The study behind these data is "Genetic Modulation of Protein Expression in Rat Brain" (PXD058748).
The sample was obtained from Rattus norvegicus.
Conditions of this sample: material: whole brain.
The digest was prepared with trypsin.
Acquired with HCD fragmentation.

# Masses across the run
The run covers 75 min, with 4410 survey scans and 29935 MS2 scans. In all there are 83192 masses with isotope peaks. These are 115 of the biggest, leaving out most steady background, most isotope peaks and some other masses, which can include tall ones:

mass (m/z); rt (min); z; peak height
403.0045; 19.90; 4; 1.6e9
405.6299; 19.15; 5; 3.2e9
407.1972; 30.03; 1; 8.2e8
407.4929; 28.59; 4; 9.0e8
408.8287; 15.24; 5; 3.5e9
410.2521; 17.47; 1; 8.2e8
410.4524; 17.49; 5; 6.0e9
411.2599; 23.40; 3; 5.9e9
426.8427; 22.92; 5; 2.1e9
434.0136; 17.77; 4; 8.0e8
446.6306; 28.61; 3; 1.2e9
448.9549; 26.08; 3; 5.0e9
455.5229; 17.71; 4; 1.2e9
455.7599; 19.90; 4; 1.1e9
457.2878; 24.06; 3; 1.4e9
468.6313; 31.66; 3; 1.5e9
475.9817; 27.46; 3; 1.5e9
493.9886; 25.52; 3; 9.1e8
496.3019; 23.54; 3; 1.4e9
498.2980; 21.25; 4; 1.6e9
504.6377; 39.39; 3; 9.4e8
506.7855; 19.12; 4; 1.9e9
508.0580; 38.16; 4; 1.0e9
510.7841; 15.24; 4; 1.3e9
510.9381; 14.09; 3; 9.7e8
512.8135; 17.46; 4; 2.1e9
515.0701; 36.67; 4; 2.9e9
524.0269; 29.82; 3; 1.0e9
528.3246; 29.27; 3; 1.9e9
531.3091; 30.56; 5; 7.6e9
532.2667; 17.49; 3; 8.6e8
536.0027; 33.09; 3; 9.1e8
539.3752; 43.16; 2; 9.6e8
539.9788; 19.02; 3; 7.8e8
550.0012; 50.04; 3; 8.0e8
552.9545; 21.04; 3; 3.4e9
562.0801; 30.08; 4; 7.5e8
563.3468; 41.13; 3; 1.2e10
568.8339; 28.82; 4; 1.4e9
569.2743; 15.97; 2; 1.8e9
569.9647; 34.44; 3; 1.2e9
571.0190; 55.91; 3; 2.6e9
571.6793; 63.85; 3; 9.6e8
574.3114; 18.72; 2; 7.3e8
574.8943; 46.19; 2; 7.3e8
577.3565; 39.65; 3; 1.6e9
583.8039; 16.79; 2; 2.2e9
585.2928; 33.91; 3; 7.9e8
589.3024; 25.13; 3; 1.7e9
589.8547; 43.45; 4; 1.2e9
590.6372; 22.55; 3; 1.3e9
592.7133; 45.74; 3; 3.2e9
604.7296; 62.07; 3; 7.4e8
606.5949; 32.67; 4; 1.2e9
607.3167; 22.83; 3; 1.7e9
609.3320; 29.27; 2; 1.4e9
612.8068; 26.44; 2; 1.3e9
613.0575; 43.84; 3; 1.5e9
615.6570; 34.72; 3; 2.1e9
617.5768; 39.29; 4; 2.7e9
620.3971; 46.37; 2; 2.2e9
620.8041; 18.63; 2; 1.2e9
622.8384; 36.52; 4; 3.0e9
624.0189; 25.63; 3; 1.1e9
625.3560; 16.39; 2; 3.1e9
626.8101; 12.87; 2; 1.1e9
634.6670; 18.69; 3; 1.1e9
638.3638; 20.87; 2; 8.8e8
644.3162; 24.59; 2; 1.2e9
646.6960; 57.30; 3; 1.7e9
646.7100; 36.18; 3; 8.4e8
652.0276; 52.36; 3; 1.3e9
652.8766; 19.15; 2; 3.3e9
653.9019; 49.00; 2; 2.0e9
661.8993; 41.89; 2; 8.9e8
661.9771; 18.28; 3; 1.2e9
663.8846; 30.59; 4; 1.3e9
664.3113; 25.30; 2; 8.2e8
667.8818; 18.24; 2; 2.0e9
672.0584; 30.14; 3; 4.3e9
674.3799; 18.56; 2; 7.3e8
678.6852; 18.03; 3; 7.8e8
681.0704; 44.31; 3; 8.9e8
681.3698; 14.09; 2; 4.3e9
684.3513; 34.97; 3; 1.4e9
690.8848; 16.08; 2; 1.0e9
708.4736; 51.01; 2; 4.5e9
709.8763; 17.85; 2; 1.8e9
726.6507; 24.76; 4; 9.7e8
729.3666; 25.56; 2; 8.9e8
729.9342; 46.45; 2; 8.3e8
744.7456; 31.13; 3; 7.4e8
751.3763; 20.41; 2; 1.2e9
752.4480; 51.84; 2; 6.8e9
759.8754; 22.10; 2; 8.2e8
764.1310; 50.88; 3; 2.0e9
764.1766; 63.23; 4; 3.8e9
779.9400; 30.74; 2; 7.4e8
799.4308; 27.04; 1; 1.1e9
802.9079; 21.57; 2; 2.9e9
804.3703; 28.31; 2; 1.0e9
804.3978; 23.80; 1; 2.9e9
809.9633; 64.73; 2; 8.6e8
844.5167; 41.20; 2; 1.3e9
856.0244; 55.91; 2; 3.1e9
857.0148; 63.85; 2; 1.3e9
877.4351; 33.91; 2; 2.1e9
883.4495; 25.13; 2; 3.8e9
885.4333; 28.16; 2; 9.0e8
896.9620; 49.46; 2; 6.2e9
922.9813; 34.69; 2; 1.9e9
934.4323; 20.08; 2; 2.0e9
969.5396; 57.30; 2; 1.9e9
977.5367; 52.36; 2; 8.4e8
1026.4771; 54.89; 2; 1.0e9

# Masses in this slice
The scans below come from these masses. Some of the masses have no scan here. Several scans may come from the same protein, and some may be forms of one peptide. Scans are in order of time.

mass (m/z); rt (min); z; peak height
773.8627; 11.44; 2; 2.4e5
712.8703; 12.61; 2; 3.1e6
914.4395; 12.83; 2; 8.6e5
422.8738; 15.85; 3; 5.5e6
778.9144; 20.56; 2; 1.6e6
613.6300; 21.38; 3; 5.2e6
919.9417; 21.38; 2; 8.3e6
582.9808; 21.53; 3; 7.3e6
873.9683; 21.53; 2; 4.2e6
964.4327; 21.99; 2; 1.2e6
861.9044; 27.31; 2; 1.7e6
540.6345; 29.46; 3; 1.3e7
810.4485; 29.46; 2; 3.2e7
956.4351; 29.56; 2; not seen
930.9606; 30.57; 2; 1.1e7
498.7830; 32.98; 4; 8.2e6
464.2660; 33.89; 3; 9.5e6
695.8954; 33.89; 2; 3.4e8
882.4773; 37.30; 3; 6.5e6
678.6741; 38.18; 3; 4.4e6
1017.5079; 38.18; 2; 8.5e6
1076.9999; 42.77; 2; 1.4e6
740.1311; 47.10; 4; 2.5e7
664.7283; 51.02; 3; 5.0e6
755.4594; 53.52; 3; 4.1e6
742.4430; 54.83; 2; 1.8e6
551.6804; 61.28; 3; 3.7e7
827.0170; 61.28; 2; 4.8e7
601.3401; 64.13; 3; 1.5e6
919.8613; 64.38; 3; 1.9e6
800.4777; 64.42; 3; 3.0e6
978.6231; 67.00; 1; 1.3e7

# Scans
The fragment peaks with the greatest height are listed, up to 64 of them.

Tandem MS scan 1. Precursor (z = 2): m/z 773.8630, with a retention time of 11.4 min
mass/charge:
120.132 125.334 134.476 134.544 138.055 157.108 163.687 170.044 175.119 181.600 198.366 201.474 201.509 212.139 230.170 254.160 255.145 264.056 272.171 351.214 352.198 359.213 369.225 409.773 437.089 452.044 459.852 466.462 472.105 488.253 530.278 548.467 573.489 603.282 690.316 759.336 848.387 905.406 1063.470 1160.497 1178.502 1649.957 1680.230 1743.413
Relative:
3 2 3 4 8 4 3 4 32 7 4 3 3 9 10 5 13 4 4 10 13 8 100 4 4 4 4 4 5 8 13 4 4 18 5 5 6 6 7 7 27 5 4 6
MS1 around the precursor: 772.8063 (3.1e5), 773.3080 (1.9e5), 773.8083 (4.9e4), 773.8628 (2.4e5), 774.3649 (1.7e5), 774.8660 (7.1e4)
Peaks accounted for:
ion	m/z
y_1	175.119
y_2	272.171
y_3	369.225
b_1	359.213
b_2	488.253
b_3	603.282
b_4	690.316
b_6	848.387
b_7	905.406
b_9	1063.470
b_10	1178.502
y_1-H2O	157.108
y_2-H2O	254.160
y_2-NH3	255.145
y_3-H2O	351.214
y_3-NH3	352.198
b_5-H2O	759.336
b_10-H2O	1160.497
tag ion	230.170
What it could be:
1. [+229.1629]-EEDSSAGTGDPPR	99%
Protein: Ubiquitin carboxyl-terminal hydrolase (Usp5, A6ILL7)

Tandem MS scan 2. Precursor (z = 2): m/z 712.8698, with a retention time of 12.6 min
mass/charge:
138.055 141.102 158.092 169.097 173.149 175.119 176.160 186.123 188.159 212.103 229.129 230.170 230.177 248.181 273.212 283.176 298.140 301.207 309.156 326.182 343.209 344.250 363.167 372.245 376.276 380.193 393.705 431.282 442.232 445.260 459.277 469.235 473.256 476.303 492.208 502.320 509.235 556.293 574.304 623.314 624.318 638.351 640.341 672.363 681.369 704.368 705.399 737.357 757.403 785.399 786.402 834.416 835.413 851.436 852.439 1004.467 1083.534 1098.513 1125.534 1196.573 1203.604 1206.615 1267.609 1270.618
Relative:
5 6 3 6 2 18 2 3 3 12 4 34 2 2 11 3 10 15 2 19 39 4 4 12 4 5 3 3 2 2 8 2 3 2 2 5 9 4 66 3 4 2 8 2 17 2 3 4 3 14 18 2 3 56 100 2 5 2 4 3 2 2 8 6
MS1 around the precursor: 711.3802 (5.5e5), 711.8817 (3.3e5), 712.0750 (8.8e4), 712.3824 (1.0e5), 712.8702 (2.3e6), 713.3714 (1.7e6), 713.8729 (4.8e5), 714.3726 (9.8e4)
Peaks accounted for:
ion	m/z
y_1	175.119
y_3	343.209
y_6	640.341
y_8	851.436
b_1	301.207
b_2	372.245
b_3	459.277
b_4	574.304
b_6	785.399
y_1-NH3	158.092
y_2-NH3	229.129
y_3-NH3	326.182
y_6-NH3	623.314
y_7-NH3	737.357
y_8-NH3	834.416
b_4-H2O	556.293
a_1	273.212
a_2	344.250
a_3	431.282
a_6	757.403
internal PA-CO	141.102
internal PA	169.097
internal PN	212.103
internal PAE	298.140
internal PNP	309.156
internal PNPA	380.193
internal PNPAE	509.235
tag ion	230.170
What it could be:
1. [+229.1629]-AASDPNPAEPAR	99%
Protein: Methyltransferase 22, Kin17 lysine (Mettl22, D3Z9R2)

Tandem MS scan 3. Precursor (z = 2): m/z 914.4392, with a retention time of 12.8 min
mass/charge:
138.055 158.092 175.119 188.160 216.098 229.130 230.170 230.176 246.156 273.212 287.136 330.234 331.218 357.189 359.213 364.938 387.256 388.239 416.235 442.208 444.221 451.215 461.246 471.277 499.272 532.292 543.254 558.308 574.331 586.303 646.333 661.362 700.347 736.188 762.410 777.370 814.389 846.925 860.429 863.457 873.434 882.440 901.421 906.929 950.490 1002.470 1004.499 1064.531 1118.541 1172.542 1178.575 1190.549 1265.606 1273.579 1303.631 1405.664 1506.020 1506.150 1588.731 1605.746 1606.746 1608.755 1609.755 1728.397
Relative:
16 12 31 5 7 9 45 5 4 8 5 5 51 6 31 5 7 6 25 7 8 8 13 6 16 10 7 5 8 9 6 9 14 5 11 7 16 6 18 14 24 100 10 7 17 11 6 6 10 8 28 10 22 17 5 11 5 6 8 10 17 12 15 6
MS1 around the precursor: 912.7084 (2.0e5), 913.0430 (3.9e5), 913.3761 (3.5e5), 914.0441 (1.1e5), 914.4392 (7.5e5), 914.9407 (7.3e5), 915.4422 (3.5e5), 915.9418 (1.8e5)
Peaks accounted for:
ion	m/z
y_1	175.119
y_2	246.156
y_4	461.246
y_5	574.331
y_6	661.362
y_7	762.410
y_8	863.457
y_9	950.490
y_10	1064.531
y_11	1178.575
y_12	1265.606
b_1	359.213
b_2	416.235
y_1-NH3	158.092
y_2-NH3	229.130
y_3-NH3	357.189
y_4-NH3	444.221
y_14-CH4SO	1405.664
b_3-CH4SO	499.272
b_4-CH4SO	586.303
b_5-CH4SO	700.347
b_6-CH4SO	814.389
b_7-CH4SO	901.421
b_8-CH4SO	1002.470
b_10-CH4SO	1190.549
b_11-CH4SO	1303.631
a_1	331.218
a_2	388.239
precursor-CH4SO(2+)	882.440
internal SQA	287.136
tag ion	230.170
What it could be:
1. [+229.1629]-EGM[+15.9949]SNNSTTSISQAR	99%
Protein: Guanine nucleotide-binding protein subunit gamma (Gng4, A0A8I6AF64)

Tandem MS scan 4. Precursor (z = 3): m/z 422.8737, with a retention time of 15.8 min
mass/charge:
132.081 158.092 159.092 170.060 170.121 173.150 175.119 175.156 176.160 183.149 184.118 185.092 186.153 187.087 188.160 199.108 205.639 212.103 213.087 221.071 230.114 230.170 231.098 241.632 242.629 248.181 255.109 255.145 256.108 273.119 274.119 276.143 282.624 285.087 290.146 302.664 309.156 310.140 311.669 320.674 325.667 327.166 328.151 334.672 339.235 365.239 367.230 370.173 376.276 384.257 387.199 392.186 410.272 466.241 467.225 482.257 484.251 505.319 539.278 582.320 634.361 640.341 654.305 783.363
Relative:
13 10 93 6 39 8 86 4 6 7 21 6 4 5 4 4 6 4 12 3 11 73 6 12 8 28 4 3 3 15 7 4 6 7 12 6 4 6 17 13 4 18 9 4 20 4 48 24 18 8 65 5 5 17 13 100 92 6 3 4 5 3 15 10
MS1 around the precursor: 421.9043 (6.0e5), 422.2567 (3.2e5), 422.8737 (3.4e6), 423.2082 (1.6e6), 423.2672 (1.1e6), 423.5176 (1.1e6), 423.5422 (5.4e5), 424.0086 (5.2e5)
Peaks accounted for:
ion	m/z
y_1	175.119
y_2	290.146
y_3	387.199
y_4	484.251
y_4(2+)	242.629
b_1	367.230
b_1(2+)	184.118
b_2	482.257
b_2(2+)	241.632
b_3(2+)	334.672
b_4	783.363
b_4(2+)	392.186
y_1-NH3	158.092
y_2-NH3	273.119
y_3-NH3	370.173
y_4-H2O	466.241
y_4-NH3	467.225
b_3-H2O(2+)	325.667
a_1	339.235
a_3	640.341
internal DP-CO	185.092
internal DP	213.087
internal DPP	310.140
imm(W)	159.092
tag ion	230.170
What it could be:
1. [+229.1629]-HDWDPPDR	99%
Protein: a variant or close relative of Sorbin and SH3 domain containing 1 (Sorbs1, A0ABK0LDC1)

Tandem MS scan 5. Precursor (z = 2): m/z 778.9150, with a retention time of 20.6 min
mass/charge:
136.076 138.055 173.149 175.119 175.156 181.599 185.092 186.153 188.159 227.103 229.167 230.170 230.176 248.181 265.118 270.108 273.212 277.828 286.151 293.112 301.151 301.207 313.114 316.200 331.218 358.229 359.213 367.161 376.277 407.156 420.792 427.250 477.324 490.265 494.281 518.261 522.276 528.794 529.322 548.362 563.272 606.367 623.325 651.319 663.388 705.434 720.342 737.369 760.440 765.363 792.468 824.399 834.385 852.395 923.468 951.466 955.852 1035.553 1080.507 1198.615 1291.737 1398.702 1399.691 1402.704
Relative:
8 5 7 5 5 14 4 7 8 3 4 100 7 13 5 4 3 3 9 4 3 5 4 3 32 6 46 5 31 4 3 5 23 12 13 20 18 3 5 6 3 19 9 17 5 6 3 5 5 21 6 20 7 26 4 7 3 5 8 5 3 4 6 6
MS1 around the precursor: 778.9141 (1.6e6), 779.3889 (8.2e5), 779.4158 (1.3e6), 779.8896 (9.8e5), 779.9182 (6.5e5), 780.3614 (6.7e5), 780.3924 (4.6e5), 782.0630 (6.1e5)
Peaks accounted for:
ion	m/z
y_1	376.277
y_2	477.324
y_3	606.367
y_4	705.434
y_5	792.468
y_7	1035.553
y_8	1198.615
b_1	359.213
b_2	522.276
b_3	651.319
b_4	765.363
b_5	852.395
b_6	951.466
b_7	1080.507
b_5-H2O	834.385
a_1	331.218
a_2	494.281
a_3	623.325
a_4	737.369
a_5	824.399
a_6	923.468
internal YE-CO	265.118
internal YE	293.112
internal NSV	301.151
internal YEN	407.156
imm(Y)	136.076
tag ion	230.170
What it could be:
1. [+229.1629]-EYENSVETK[+229.1629]	99%
Protein: S-phase cyclin A-associated protein in the ER (Scaper, A0ABK0M1U7)

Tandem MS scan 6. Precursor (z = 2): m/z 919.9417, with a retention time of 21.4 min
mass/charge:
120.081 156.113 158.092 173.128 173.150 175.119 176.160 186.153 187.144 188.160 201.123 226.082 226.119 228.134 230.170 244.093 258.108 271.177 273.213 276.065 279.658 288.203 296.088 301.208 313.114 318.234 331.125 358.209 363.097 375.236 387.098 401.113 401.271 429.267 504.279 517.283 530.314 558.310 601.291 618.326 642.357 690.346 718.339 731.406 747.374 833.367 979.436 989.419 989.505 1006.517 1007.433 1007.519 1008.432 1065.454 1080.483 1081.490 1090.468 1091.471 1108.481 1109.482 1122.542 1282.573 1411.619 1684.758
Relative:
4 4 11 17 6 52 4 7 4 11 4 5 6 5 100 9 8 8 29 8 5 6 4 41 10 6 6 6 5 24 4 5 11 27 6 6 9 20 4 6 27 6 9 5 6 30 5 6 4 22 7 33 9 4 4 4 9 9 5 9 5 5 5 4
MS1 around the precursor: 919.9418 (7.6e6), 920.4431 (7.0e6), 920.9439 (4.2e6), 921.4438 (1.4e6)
Peaks accounted for:
ion	m/z
y_1	175.119
y_2	288.203
y_3	375.236
y_4	504.279
y_5	618.326
y_6	731.406
y_9	1006.517
b_1	301.208
b_2	429.267
b_3	558.310
b_4	718.339
b_5	833.367
b_7	1007.433
b_8	1108.481
y_1-NH3	158.092
y_2-NH3	271.177
y_3-NH3	358.209
y_5-NH3	601.291
b_7-H2O	989.419
b_8-H2O	1090.468
a_1	273.213
a_2	401.271
a_3	530.314
a_4	690.346
a_7	979.436
a_8	1080.483
internal SI-CO	173.128
internal SI	201.123
internal NE-H2O	226.082
internal LN	228.134
internal NE	244.093
internal QE	258.108
internal C[+57.0215]D	276.065
internal NES-H2O	313.114
internal NES	331.125
internal C[+57.0215]DS	363.097
tag ion	230.170
b_7+i	1008.432
a_8+i	1081.490
b_8-H2O+i	1091.471
What it could be:
1. [+229.1629]-AQEC[+57.0215]DSSTLNESIR	99%
Protein: Protein YIPF6 (Yipf6, Q4QQU5)

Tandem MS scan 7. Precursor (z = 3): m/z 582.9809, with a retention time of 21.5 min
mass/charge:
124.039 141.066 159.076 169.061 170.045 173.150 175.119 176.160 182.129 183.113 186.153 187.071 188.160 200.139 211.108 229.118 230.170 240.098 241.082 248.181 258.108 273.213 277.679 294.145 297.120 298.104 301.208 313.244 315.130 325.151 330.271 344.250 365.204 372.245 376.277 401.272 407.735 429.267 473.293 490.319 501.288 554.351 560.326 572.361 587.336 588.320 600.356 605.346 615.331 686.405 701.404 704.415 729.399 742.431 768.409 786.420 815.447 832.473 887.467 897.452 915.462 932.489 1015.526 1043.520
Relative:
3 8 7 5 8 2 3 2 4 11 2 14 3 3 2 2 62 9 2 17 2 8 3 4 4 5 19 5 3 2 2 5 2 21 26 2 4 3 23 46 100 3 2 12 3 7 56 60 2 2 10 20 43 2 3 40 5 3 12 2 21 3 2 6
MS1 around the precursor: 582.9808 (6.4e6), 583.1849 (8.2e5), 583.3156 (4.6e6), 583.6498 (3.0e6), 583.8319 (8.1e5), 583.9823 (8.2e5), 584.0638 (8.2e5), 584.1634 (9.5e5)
Peaks accounted for:
ion	m/z
y_1	376.277
y_2	490.319
y_3	605.346
y_4	704.415
y_5	832.473
b_1	301.208
b_2	372.245
b_3	501.288
b_4	600.356
b_5	729.399
b_6	786.420
b_7	915.462
b_8	1043.520
y_3-H2O	587.336
y_3-NH3	588.320
y_4-H2O	686.405
y_5-NH3	815.447
y_5-H2O(2+)	407.735
b_6-H2O	768.409
b_7-H2O	897.452
a_1	273.213
a_2	344.250
a_3	473.293
a_4	572.361
a_5	701.404
a_7	887.467
a_8	1015.526
internal EG-CO	159.076
internal EG-H2O	169.061
internal EG	187.071
internal EV-H2O	211.108
internal EV	229.118
internal EQ-H2O	240.098
internal EQ	258.108
internal GEQ-H2O	297.120
internal GEQ	315.130
tag ion	230.170
What it could be:
1. [+229.1629]-AAEVEGEQVDNK[+229.1629]	99%
Protein: Mitochondrial proton/calcium exchanger protein (Letm1, Q5XIN6)

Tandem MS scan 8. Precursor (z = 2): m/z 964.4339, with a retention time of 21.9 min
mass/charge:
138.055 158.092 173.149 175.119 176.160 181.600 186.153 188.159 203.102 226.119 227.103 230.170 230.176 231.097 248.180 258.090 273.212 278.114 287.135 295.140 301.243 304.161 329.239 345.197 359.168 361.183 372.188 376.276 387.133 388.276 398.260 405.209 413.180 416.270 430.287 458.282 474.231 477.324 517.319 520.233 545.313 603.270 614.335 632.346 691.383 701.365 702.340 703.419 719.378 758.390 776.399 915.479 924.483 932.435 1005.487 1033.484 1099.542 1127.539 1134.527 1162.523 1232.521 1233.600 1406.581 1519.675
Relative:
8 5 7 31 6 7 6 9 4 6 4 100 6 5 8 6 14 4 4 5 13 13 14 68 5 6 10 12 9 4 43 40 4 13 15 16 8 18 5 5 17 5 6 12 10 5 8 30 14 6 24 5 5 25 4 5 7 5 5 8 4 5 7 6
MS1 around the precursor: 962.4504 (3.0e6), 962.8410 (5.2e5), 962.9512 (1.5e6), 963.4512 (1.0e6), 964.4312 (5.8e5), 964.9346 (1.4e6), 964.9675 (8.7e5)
Peaks accounted for:
ion	m/z
y_1	175.119
y_2	304.161
y_3	405.209
y_4	520.233
b_1	345.197
b_2	458.282
b_3	545.313
b_4	632.346
b_5	719.378
b_6	776.399
b_8	1033.484
b_9	1162.523
y_1-NH3	158.092
y_2-NH3	287.135
y_5-CH4SO	603.270
y_6-CH4SO	702.340
y_11-CH4SO	1232.521
y_13-CH4SO	1406.581
y_14-CH4SO	1519.675
b_4-H2O	614.335
b_5-H2O	701.365
b_6-H2O	758.390
a_2	430.287
a_3	517.319
a_5	691.383
a_8	1005.487
a_9	1134.527
precursor-CH4SO(2+)	932.435
internal PC[+57.0215]E	387.133
tag ion	230.170
What it could be:
1. [+229.1629]-DISSSGPC[+57.0215]EVM[+15.9949]DTER	99%
Protein: peptidylprolyl isomerase (Fkbp15, A0A8I6A7U0)

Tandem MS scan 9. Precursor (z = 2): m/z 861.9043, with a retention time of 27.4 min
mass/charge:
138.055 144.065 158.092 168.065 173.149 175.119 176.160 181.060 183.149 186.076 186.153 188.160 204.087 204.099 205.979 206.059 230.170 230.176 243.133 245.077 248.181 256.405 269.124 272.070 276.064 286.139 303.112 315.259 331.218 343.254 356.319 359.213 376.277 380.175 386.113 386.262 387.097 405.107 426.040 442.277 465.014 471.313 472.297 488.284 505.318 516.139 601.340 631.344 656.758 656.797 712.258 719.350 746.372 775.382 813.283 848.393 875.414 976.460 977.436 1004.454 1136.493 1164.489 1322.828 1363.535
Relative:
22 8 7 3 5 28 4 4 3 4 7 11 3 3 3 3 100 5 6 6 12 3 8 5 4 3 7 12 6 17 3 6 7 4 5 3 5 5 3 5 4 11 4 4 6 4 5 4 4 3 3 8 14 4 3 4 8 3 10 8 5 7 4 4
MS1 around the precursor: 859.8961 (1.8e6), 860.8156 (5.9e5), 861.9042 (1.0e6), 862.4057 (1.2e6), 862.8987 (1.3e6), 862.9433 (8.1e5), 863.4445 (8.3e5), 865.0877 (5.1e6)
Peaks accounted for:
ion	m/z
y_1	175.119
y_4	488.284
y_6	719.350
y_7	848.393
y_8	977.436
b_1	343.254
b_2	471.313
b_3	631.344
b_4	746.372
b_5	875.414
b_6	1004.454
b_7	1164.489
y_1-NH3	158.092
y_11-NH3	1363.535
a_1	315.259
a_6	976.460
a_7	1136.493
internal C[+57.0215]AA	303.112
internal C[+57.0215]DE-H2O	387.097
internal C[+57.0215]DE	405.107
tag ion	230.170
What it could be:
1. [+229.1629]-LQC[+57.0215]DEEC[+57.0215]AALER	99%
Protein: Nuclear transcription factor, X-box binding 1 (Nfx1, A0ABK0M1C8)

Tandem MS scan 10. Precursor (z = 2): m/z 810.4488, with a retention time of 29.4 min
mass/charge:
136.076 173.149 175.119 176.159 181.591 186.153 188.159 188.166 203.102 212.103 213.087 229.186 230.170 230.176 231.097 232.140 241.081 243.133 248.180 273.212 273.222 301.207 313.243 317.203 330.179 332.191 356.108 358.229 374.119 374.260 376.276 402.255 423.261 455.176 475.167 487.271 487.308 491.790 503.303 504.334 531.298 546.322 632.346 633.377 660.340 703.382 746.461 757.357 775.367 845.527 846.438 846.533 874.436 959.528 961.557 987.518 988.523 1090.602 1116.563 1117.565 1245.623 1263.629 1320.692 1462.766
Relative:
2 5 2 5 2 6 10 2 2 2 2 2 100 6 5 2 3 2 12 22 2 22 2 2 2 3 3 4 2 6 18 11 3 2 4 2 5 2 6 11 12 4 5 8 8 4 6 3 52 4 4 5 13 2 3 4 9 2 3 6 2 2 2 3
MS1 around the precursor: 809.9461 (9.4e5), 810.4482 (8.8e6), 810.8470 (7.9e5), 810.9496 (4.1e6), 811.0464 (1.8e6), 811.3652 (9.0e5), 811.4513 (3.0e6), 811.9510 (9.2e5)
Peaks accounted for:
ion	m/z
y_1	376.276
y_2	504.334
y_3	633.377
y_4	746.461
y_5	845.527
b_1	301.207
b_2	402.255
b_3	531.298
b_4	660.340
b_5	775.367
b_6	874.436
b_7	987.518
b_8	1116.563
y_2-NH3	487.308
b_5-H2O	757.357
a_1	273.212
a_2	374.260
a_3	503.303
a_4	632.346
a_6	846.438
a_7	959.528
internal TE-CO	203.102
internal TE-H2O	213.087
internal TE	231.097
internal LE	243.133
internal EED-H2O	356.108
internal EED	374.119
internal TEED	475.167
tag ion	230.170
What it could be:
1. [+229.1629]-ATEEDVLEQK[+229.1629]	99%
Protein: Antithrombin-III (rCG_45963, A6ID68)

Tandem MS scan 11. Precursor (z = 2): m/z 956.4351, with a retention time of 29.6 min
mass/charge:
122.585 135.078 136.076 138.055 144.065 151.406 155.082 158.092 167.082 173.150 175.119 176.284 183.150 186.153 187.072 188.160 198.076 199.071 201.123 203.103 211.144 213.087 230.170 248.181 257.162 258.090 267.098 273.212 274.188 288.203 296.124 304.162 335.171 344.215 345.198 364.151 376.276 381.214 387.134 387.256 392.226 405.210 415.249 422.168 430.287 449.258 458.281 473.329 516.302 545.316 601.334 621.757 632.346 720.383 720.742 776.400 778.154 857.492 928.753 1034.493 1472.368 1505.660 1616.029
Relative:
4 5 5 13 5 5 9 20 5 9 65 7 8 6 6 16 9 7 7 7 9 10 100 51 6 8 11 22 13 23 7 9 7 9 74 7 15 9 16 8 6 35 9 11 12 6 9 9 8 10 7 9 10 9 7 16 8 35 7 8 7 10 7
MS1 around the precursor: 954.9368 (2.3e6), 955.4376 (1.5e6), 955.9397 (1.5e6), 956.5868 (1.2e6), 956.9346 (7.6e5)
Against scan 8, the neutral mass is about 16.00 Da lighter. Recurring here: that scan's b_1, b_2, b_3, b_4, b_6, y_1, y_2 and y_3.
Peaks accounted for:
ion	m/z
y_1	175.119
y_2	304.162
y_3	405.210
b_1	345.198
b_2	458.281
b_3	545.316
b_4	632.346
b_6	776.400
y_1-NH3	158.092
a_2	430.287
internal PC[+57.0215]E	387.134
tag ion	230.170
What it could be:
1. [+229.1629]-DISSSGPC[+57.0215]EVMDTER	99%
Protein: peptidylprolyl isomerase (Fkbp15, A0A8I6A7U0)

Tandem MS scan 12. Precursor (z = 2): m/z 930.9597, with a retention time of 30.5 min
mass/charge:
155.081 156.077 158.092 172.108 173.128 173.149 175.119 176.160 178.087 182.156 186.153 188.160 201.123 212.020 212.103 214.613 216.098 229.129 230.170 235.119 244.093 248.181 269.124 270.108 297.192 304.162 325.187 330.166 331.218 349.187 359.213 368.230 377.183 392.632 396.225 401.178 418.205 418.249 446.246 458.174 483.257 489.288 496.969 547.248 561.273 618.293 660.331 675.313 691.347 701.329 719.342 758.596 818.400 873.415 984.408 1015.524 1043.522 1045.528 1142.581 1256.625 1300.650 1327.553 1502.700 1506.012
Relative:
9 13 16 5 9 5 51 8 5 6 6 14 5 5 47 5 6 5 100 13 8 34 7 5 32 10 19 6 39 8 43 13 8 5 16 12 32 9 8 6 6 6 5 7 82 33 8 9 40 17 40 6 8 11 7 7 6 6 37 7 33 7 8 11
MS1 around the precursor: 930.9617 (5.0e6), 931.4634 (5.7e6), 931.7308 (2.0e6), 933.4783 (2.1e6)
Peaks accounted for:
ion	m/z
y_1	175.119
y_2	304.162
y_3	418.205
y_4	547.248
y_5	660.331
y_7	818.400
y_10	1045.528
y_11	1142.581
y_13	1300.650
y_15	1502.700
b_1	359.213
b_2	446.246
b_3	561.273
b_4	618.293
b_5	719.342
b_7	873.415
b_9	1043.522
y_1-NH3	158.092
y_3-NH3	401.178
b_5-H2O	701.329
a_1	331.218
a_2	418.249
a_5	691.347
a_9	1015.524
internal PG	155.081
internal SL-CO	173.128
internal SL	201.123
internal PGG	212.103
internal EN-CO	216.098
internal EN	244.093
internal PGGL	325.187
internal SLE	330.166
internal PGGLA	396.225
internal PGGLAS	483.257
tag ion	230.170
What it could be:
1. [+229.1629]-ESDGTPGGLASLENER	99%
Protein: Sorbin and SH3 domain containing 1 (Sorbs1, A0ABK0LDC1)

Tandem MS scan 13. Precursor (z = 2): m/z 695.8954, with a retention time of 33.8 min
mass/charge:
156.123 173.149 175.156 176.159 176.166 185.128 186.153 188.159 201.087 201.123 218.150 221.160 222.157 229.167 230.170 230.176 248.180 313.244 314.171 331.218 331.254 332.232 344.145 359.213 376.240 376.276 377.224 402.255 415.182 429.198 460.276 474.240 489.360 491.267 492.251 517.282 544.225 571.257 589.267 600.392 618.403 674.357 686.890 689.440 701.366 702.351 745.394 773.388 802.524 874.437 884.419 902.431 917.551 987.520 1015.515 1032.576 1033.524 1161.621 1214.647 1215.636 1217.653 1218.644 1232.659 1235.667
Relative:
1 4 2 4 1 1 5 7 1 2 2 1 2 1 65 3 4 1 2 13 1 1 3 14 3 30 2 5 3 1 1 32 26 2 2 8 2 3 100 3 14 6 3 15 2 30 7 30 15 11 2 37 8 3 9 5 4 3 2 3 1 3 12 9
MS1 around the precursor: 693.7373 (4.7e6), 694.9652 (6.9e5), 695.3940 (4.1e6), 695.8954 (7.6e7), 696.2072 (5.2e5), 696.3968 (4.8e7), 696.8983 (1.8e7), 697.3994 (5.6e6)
Peaks accounted for:
ion	m/z
y_1	376.276
y_2	489.360
y_3	618.403
y_4	689.440
y_5	802.524
y_6	917.551
y_7	1032.576
b_1	359.213
b_2	474.240
b_3	589.267
b_4	702.351
b_5	773.388
b_6	902.431
b_7	1015.515
y_3-H2O	600.392
b_3-H2O	571.257
b_6-H2O	884.419
a_1	331.218
a_4	674.357
a_5	745.394
a_6	874.437
a_7	987.520
precursor-H2O(2+)	686.890
internal LA	185.128
internal AE	201.087
internal LAE	314.171
internal DDL	344.145
internal DDLA	415.182
internal DLAE	429.198
tag ion	230.170
What it could be:
1. [+229.1629]-EDDLAELK[+229.1629]	99%
Protein: Rap1 GTPase-GDP dissociation stimulator 1 (Rap1gds1, A0A0G2K1D2)

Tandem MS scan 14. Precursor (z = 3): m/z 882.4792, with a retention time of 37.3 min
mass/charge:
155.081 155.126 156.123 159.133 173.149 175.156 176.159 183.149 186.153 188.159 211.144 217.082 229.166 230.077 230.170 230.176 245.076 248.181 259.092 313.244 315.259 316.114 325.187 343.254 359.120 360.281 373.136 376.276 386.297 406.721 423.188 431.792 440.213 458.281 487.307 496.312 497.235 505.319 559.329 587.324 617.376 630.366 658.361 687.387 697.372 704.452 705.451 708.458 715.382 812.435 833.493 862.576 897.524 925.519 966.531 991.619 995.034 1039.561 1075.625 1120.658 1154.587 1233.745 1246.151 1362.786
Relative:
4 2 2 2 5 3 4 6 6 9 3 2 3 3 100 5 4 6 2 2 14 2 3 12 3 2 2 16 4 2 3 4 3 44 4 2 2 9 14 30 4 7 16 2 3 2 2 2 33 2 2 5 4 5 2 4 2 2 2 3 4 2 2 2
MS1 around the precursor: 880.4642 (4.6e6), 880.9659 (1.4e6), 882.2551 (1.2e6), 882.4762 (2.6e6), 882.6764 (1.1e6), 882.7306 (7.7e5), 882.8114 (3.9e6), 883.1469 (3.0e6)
Peaks accounted for:
ion	m/z
y_1	376.276
y_2	505.319
y_3	862.576
y_3(2+)	431.792
y_4	991.619
y_4(2+)	496.312
y_5	1120.658
y_6	1233.745
y_6(2+)	617.376
y_7	1362.786
b_1	343.254
b_2	458.281
b_3	587.324
b_4	658.361
b_5	715.382
b_6	812.435
b_7	925.519
b_8	1039.561
b_9	1154.587
y_2-H2O	487.307
b_5-H2O	697.372
a_1	315.259
a_3	559.329
a_4	630.366
a_5	687.387
a_7	897.524
internal GP	155.081
internal PL-CO	183.149
internal PL	211.144
internal DE-CO	217.082
internal ND	230.077
internal DE	245.076
internal EE	259.092
internal DEA	316.114
internal PLN	325.187
internal NDE	359.120
internal DEAG	373.136
internal PLND	440.213
tag ion	230.170
What it could be:
1. [+229.1629]-IDEAGPLNDEELEEK[+229.1629]EK[+229.1629]	99%
Protein: SWI/SNF related, matrix associated, actin dependent regulator of chromatin, subfamily a, member 5 (Smarca5, A0A8I5ZQQ5)

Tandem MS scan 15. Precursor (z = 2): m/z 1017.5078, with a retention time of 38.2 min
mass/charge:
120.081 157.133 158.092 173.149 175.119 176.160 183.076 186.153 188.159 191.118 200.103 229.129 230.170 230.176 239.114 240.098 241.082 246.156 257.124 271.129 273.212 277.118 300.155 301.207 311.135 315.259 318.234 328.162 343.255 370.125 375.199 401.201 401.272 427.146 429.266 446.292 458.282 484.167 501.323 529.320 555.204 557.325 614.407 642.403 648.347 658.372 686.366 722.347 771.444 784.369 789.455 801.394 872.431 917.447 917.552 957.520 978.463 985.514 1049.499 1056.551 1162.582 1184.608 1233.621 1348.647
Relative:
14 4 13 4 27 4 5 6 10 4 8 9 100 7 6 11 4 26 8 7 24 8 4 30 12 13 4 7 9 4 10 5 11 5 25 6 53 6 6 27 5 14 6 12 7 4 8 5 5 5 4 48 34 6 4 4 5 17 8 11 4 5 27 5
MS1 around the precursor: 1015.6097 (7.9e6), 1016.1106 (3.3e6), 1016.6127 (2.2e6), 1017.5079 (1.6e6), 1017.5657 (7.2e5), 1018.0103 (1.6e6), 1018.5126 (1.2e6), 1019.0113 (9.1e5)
Peaks accounted for:
ion	m/z
y_1	175.119
y_2	246.156
y_3	375.199
y_6	722.347
y_8	978.463
y_9	1049.499
y_10	1162.582
y_11	1233.621
y_12	1348.647
b_1	301.207
b_2	429.266
b_3	557.325
b_4	686.366
b_5	801.394
b_6	872.431
b_7	985.514
b_8	1056.551
b_9	1184.608
y_1-NH3	158.092
y_2-NH3	229.129
b_5-NH3	784.369
a_1	273.212
a_2	401.272
a_4	658.372
a_7	957.520
internal AQ	200.103
internal QQ	257.124
internal FE	277.118
internal DAL	300.155
internal AQQ	328.162
imm(F)	120.081
tag ion	230.170
What it could be:
1. [+229.1629]-AQQEDALAQQAFEEAR	99%
Protein: Core-binding factor subunit beta (Cbfb, A6IYM1)

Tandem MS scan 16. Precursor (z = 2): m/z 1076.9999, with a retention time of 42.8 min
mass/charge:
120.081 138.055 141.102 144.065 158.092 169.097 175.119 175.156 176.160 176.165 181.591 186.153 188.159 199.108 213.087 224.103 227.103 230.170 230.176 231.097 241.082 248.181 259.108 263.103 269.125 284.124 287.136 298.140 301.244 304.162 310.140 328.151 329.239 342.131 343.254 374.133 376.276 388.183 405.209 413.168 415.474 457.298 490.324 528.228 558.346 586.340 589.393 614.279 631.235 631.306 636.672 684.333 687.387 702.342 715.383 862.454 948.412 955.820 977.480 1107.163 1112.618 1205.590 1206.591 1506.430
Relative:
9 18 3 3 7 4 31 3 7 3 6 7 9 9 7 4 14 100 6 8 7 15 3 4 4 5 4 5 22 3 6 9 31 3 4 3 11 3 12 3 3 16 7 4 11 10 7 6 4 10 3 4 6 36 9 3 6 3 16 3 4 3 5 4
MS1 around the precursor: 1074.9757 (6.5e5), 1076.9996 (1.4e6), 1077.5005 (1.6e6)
Peaks accounted for:
ion	m/z
y_1	175.119
y_2	304.162
y_3	405.209
y_5	631.306
y_6	702.342
y_8	948.412
b_1	329.239
b_2	457.298
b_3	586.340
b_4	715.383
b_5	862.454
b_6	977.480
b_8	1205.590
y_1-NH3	158.092
y_2-NH3	287.136
y_3-NH3	388.183
y_5-NH3	614.279
y_6-H2O	684.333
a_1	301.244
a_3	558.346
a_4	687.387
internal AP-CO	141.102
internal AP	169.097
internal PE-CO	199.108
internal ET-H2O	213.087
internal PE	227.103
internal ET	231.097
internal FD	263.103
internal DAP	284.124
internal APE	298.140
internal PET-H2O	310.140
internal PET	328.151
internal DAPE	413.168
imm(F)	120.081
tag ion	230.170
b_8+i	1206.591
What it could be:
1. [+229.1629]-VQEEFDIDMDAPETER	99%
Protein: Calmodulin regulator protein PCP4 (Pcp4, P63055)

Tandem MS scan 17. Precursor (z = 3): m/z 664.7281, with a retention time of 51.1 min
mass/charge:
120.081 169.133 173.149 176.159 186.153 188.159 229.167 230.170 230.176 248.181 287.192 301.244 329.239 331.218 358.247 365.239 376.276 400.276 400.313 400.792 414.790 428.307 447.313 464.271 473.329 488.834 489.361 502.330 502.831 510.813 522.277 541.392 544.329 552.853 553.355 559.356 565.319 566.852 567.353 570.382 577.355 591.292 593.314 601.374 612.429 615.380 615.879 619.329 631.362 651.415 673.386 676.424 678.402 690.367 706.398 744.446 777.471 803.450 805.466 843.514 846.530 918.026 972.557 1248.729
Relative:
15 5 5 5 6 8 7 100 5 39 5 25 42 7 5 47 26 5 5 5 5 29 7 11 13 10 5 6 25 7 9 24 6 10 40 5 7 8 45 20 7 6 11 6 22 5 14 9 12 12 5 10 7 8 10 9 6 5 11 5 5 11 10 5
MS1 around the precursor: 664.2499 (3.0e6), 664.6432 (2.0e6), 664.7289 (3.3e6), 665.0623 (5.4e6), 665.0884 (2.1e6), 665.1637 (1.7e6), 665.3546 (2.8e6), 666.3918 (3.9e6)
Peaks accounted for:
ion	m/z
y_1	376.276
y_2	473.329
y_3	570.382
y_6(2+)	510.813
y_8	1248.729
b_1	331.218
b_3	544.329
b_4	631.362
b_5	744.446
b_6	843.514
b_7	972.557
y_3-NH3	553.355
imm(F)	120.081
tag ion	230.170
What it could be:
1. [+229.1629]-TVNSIVEFFRPPK[+229.1629]	99%
Protein: Vacuolar protein sorting 13 homolog A (Vps13a, A0A8I5ZVN0)

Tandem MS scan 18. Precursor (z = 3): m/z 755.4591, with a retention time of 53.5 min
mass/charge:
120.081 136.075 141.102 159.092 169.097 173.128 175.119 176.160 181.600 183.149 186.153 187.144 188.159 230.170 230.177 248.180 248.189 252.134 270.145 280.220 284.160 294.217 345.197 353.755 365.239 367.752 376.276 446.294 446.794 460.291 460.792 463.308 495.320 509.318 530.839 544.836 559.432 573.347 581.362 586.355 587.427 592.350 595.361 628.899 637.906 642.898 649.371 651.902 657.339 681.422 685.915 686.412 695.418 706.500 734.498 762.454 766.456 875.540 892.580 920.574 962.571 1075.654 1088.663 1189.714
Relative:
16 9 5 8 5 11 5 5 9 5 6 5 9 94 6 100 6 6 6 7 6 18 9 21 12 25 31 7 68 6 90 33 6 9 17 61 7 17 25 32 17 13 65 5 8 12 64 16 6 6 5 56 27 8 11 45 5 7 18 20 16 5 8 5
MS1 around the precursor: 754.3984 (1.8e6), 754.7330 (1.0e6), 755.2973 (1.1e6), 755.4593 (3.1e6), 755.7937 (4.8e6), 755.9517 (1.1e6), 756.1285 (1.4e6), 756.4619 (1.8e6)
Peaks accounted for:
ion	m/z
y_1	376.276
y_2	463.308
y_3	592.350
y_4	649.371
y_5	762.454
y_6	875.540
y_7	962.571
y_8	1075.654
b_1	587.427
b_1(2+)	294.217
b_2	734.498
b_2(2+)	367.752
b_3	920.574
b_3(2+)	460.792
b_4(2+)	509.318
b_5	1088.663
b_5(2+)	544.836
b_6	1189.714
b_6(2+)	595.361
b_7(2+)	651.902
b_8(2+)	695.418
b_6-H2O(2+)	586.355
b_7-H2O(2+)	642.898
b_8-H2O(2+)	686.412
a_1	559.432
a_2	706.500
a_3	892.580
internal PA-CO	141.102
internal PA	169.097
internal PAT-H2O	252.134
internal PAT	270.145
imm(F)	120.081
imm(W)	159.092
tag ion	230.170
What it could be:
1. [+229.1629]-K[+229.1629]FWPATLSILGESK[+229.1629]	99%
Protein: Alsin (Als2, P0C5Y8)

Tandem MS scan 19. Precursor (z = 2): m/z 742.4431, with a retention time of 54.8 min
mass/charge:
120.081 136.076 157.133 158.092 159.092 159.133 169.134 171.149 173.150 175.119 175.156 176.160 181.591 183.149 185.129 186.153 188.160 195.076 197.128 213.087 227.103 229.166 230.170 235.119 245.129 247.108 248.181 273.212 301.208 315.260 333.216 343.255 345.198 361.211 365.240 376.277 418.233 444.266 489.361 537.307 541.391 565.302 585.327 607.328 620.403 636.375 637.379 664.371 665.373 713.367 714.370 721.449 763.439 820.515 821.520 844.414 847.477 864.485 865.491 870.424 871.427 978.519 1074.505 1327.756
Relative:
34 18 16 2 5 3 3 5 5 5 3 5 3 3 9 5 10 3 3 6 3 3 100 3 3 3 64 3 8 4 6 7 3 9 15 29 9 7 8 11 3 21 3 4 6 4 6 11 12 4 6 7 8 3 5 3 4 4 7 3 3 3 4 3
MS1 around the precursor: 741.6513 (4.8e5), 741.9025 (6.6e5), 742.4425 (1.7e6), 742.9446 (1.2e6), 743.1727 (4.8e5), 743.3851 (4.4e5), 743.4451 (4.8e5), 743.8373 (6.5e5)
Peaks accounted for:
ion	m/z
y_1	376.277
y_2	489.361
y_3	620.403
y_4	721.449
y_5	820.515
b_1	361.211
b_2	418.233
b_3	565.302
b_4	664.371
b_5	763.439
b_6	864.485
a_1	333.216
a_3	537.307
a_4	636.375
imm(F)	120.081
tag ion	230.170
What it could be:
1. [+229.1629]-MGFVVTMLK[+229.1629]	99%
Protein: Zyg-11 related, cell cycle regulator (Zer1, A0ABK0LLN4)

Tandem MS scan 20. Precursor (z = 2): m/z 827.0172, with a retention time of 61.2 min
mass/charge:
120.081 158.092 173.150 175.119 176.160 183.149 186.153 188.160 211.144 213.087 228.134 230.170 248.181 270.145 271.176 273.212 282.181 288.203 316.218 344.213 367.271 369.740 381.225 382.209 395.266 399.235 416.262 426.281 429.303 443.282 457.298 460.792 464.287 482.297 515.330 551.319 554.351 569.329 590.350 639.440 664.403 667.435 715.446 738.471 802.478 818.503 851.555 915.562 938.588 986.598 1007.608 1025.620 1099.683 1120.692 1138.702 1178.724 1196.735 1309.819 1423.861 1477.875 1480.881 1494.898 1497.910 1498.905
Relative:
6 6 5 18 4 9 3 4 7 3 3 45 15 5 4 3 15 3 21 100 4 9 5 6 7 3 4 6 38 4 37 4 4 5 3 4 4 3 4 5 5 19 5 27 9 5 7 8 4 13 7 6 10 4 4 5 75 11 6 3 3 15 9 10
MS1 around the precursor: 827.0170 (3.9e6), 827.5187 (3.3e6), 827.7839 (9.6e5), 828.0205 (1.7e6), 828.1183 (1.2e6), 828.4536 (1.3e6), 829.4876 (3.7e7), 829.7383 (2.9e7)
Peaks accounted for:
ion	m/z
y_1	175.119
y_2	288.203
y_3	416.262
y_4	515.330
y_6	715.446
y_7	802.478
y_8	915.562
y_9	986.598
y_10	1099.683
y_11	1196.735
y_12	1309.819
b_1	344.213
b_2	457.298
b_3	554.351
b_4	667.435
b_5	738.471
b_6	851.555
b_7	938.588
b_8	1025.620
b_9	1138.702
y_1-NH3	158.092
y_2-NH3	271.176
y_3-NH3	399.235
y_11-H2O	1178.724
b_8-H2O	1007.608
b_9-H2O	1120.692
a_1	316.218
a_2	429.303
a_4	639.440
precursor-NH3(2+)	818.503
internal LP-CO	183.149
internal LP	211.144
internal VQ	228.134
internal PLA	282.181
internal LPLA	395.266
internal PLALS	482.297
internal PLALSS	569.329
tag ion	230.170
What it could be:
1. [+229.1629]-NLPLALSSLVQLR	99%
Protein: Alpha-1,3/1,6-mannosyltransferase ALG2 (Alg2, A6KJG8)

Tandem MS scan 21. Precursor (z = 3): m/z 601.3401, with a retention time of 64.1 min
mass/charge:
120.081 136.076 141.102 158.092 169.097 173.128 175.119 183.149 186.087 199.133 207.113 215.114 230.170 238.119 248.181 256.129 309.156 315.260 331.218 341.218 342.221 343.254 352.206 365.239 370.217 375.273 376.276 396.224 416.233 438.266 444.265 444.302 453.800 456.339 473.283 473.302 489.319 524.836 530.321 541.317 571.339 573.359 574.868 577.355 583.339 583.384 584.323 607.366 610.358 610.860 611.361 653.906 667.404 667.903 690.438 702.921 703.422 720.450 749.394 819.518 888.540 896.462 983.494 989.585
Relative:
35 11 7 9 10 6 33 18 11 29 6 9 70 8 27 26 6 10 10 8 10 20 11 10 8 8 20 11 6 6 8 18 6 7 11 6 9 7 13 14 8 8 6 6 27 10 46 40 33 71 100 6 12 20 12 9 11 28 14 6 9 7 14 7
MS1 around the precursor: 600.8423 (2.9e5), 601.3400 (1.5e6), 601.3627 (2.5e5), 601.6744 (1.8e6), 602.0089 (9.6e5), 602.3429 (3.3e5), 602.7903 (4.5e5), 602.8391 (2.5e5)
Peaks accounted for:
ion	m/z
y_1	175.119
y_4	473.283
y_6	749.394
y_7	896.462
y_8	983.494
b_1	331.218
b_2	444.302
b_3	607.366
b_4	720.450
b_5	819.518
y_1-NH3	158.092
b_6-H2O	888.540
imm(F)	120.081
imm(Y)	136.076
tag ion	230.170
What it could be:
1. [+229.1629]-TIYLVSFFEGLQR	99%
Protein: Vacuolar protein sorting 13 homolog A (Vps13a, A0A8I5ZVN0)

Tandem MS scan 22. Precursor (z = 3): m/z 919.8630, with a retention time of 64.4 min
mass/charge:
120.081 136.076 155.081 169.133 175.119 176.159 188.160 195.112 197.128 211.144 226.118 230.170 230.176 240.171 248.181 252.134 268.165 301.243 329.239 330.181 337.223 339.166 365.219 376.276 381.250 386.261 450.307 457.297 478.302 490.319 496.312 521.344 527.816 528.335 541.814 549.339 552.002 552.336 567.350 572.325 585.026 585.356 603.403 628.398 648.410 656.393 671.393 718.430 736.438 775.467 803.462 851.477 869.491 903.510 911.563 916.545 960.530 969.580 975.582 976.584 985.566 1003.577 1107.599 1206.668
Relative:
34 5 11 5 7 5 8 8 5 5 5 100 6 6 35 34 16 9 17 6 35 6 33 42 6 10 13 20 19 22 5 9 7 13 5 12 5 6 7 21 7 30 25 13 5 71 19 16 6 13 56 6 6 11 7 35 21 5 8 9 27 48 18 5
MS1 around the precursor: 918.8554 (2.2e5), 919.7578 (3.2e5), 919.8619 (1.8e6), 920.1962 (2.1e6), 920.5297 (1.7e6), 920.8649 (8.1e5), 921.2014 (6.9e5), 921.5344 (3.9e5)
Peaks accounted for:
ion	m/z
y_1	376.276
y_2	490.319
y_3	603.403
y_4	718.430
y_6	903.510
y_7	960.530
y_8	1107.599
y_9	1206.668
b_1	329.239
b_2	386.261
b_3	457.297
b_4	528.335
b_5	585.356
b_6	656.393
b_7	803.462
b_8	916.545
b_9	1003.577
y_15-NH3(2+)	869.491
b_5-H2O	567.350
b_9-H2O	985.566
a_1	301.243
a_6	628.398
a_7	775.467
a_9	975.582
internal PG	155.081
internal PP	195.112
internal PPG	252.134
internal PGL	268.165
internal SPPG	339.166
internal PPGL	365.219
internal PGLL	381.250
internal PPGLL	478.302
internal PPGLLA	549.339
imm(F)	120.081
tag ion	230.170
a_9+i	976.584
What it could be:
1. [+229.1629]-VGAAGAFLSPPGLLAVFGGQDLNK[+229.1629]	99%
Protein: Multiple epidermal growth factor-like domains protein 8 (Megf8, Q9QYP0)

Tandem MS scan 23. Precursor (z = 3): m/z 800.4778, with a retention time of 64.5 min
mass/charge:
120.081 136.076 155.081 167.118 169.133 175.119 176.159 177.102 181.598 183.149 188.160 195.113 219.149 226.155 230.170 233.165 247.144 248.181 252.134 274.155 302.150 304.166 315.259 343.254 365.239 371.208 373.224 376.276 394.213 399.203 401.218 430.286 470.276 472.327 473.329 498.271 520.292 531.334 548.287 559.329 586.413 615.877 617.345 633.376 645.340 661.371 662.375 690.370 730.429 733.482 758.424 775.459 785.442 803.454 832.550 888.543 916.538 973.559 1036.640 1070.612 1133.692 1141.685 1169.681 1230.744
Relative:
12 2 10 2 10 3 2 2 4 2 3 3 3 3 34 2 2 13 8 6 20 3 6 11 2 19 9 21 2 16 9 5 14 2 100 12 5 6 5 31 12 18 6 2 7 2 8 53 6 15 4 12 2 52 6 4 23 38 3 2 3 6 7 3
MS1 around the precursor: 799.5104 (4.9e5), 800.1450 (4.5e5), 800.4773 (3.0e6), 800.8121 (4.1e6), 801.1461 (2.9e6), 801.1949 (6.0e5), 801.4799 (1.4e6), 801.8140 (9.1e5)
Peaks accounted for:
ion	m/z
y_1	376.276
y_2	473.329
y_3	586.413
y_4	733.482
y_5	832.550
y_7	1036.640
y_8	1133.692
y_9	1230.744
y_9(2+)	615.877
b_1	343.254
b_2	430.286
b_3	559.329
b_4	690.370
b_5	803.454
b_6	916.538
b_7	973.559
b_8	1070.612
b_9	1169.681
b_5-H2O	785.442
a_1	315.259
a_3	531.334
a_4	662.375
a_5	775.459
a_6	888.543
a_9	1141.685
internal GP	155.081
internal PP-CO	167.118
internal PP	195.113
internal FV-CO	219.149
internal FV	247.144
internal PPG	252.134
internal PGF	302.150
internal GFV	304.166
internal FVF	394.213
internal PPGF	399.203
internal PGFV	401.218
internal PPGFV	498.271
internal PGFVF	548.287
internal PPGFVF	645.340
internal PGFVFL	661.371
imm(F)	120.081
tag ion	230.170
What it could be:
1. [+229.1629]-ISEMLLGPVPPGFVFLPK[+229.1629]	99%
Protein: tRNA-dihydrouridine(47) synthase [NAD(P)(+)]-like (Dus3l, Q3KRC5)

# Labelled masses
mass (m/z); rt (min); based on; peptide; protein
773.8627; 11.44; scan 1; [+229.1629]-EEDSSAGTGDPPR; Usp5
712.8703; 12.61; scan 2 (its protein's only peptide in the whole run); [+229.1629]-AASDPNPAEPAR; Mettl22 (rests on one peptide)
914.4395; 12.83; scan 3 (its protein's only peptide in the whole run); [+229.1629]-EGM[+15.9949]SNNSTTSISQAR; Gng4 (rests on one peptide)
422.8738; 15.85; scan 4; [+229.1629]-HDWDPPDR; a variant or close relative of Sorbs1
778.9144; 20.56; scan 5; [+229.1629]-EYENSVETK[+229.1629]; Scaper
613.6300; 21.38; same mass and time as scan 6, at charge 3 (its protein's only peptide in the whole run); [+229.1629]-AQEC[+57.0215]DSSTLNESIR; Yipf6 (rests on one peptide)
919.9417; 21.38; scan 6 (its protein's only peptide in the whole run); [+229.1629]-AQEC[+57.0215]DSSTLNESIR; Yipf6 (rests on one peptide)
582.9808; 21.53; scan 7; [+229.1629]-AAEVEGEQVDNK[+229.1629]; Letm1
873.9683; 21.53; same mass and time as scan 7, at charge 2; [+229.1629]-AAEVEGEQVDNK[+229.1629]; Letm1
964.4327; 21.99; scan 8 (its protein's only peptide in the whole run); [+229.1629]-DISSSGPC[+57.0215]EVM[+15.9949]DTER; Fkbp15 (rests on one peptide)
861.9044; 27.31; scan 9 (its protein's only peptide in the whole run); [+229.1629]-LQC[+57.0215]DEEC[+57.0215]AALER; Nfx1 (rests on one peptide)
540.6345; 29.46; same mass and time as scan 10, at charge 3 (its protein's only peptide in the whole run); [+229.1629]-ATEEDVLEQK[+229.1629]; Antithrombin-III (A6ID68) (rests on one peptide)
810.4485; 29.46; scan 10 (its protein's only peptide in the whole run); [+229.1629]-ATEEDVLEQK[+229.1629]; Antithrombin-III (A6ID68) (rests on one peptide)
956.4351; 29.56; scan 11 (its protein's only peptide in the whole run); [+229.1629]-DISSSGPC[+57.0215]EVMDTER; Fkbp15 (rests on one peptide)
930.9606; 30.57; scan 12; [+229.1629]-ESDGTPGGLASLENER; Sorbs1
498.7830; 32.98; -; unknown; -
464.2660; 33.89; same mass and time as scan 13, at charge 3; [+229.1629]-EDDLAELK[+229.1629]; Rap1gds1
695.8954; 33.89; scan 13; [+229.1629]-EDDLAELK[+229.1629]; Rap1gds1
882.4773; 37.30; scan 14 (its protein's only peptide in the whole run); [+229.1629]-IDEAGPLNDEELEEK[+229.1629]EK[+229.1629]; Smarca5 (rests on one peptide)
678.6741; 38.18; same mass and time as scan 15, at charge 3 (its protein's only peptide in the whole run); [+229.1629]-AQQEDALAQQAFEEAR; Cbfb (rests on one peptide)
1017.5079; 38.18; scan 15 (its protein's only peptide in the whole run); [+229.1629]-AQQEDALAQQAFEEAR; Cbfb (rests on one peptide)
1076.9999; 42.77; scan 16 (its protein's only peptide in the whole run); [+229.1629]-VQEEFDIDMDAPETER; Pcp4 (rests on one peptide)
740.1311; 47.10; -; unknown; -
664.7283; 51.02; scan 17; [+229.1629]-TVNSIVEFFRPPK[+229.1629]; Vps13a
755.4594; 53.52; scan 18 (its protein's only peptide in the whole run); [+229.1629]-K[+229.1629]FWPATLSILGESK[+229.1629]; Als2 (rests on one peptide)
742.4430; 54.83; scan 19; [+229.1629]-MGFVVTMLK[+229.1629]; Zer1
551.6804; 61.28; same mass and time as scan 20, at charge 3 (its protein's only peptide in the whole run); [+229.1629]-NLPLALSSLVQLR; Alg2 (rests on one peptide)
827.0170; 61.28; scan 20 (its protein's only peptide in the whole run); [+229.1629]-NLPLALSSLVQLR; Alg2 (rests on one peptide)
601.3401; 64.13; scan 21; [+229.1629]-TIYLVSFFEGLQR; Vps13a
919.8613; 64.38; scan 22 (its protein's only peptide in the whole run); [+229.1629]-VGAAGAFLSPPGLLAVFGGQDLNK[+229.1629]; Megf8 (rests on one peptide)
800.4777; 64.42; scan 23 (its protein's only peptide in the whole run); [+229.1629]-ISEMLLGPVPPGFVFLPK[+229.1629]; Dus3l (rests on one peptide)
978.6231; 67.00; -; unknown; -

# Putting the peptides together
- Scans 4 and 12: 2 peptides of Sorbin and SH3 domain containing 1 (Sorbs1, A0ABK0LDC1) or of its close relatives.
- Scans 17 and 21: 2 peptides of Vacuolar protein sorting 13 homolog A (Vps13a, A0A8I5ZVN0). These scans cover residues 595-607 and 2900-2912 of its 3456 residues.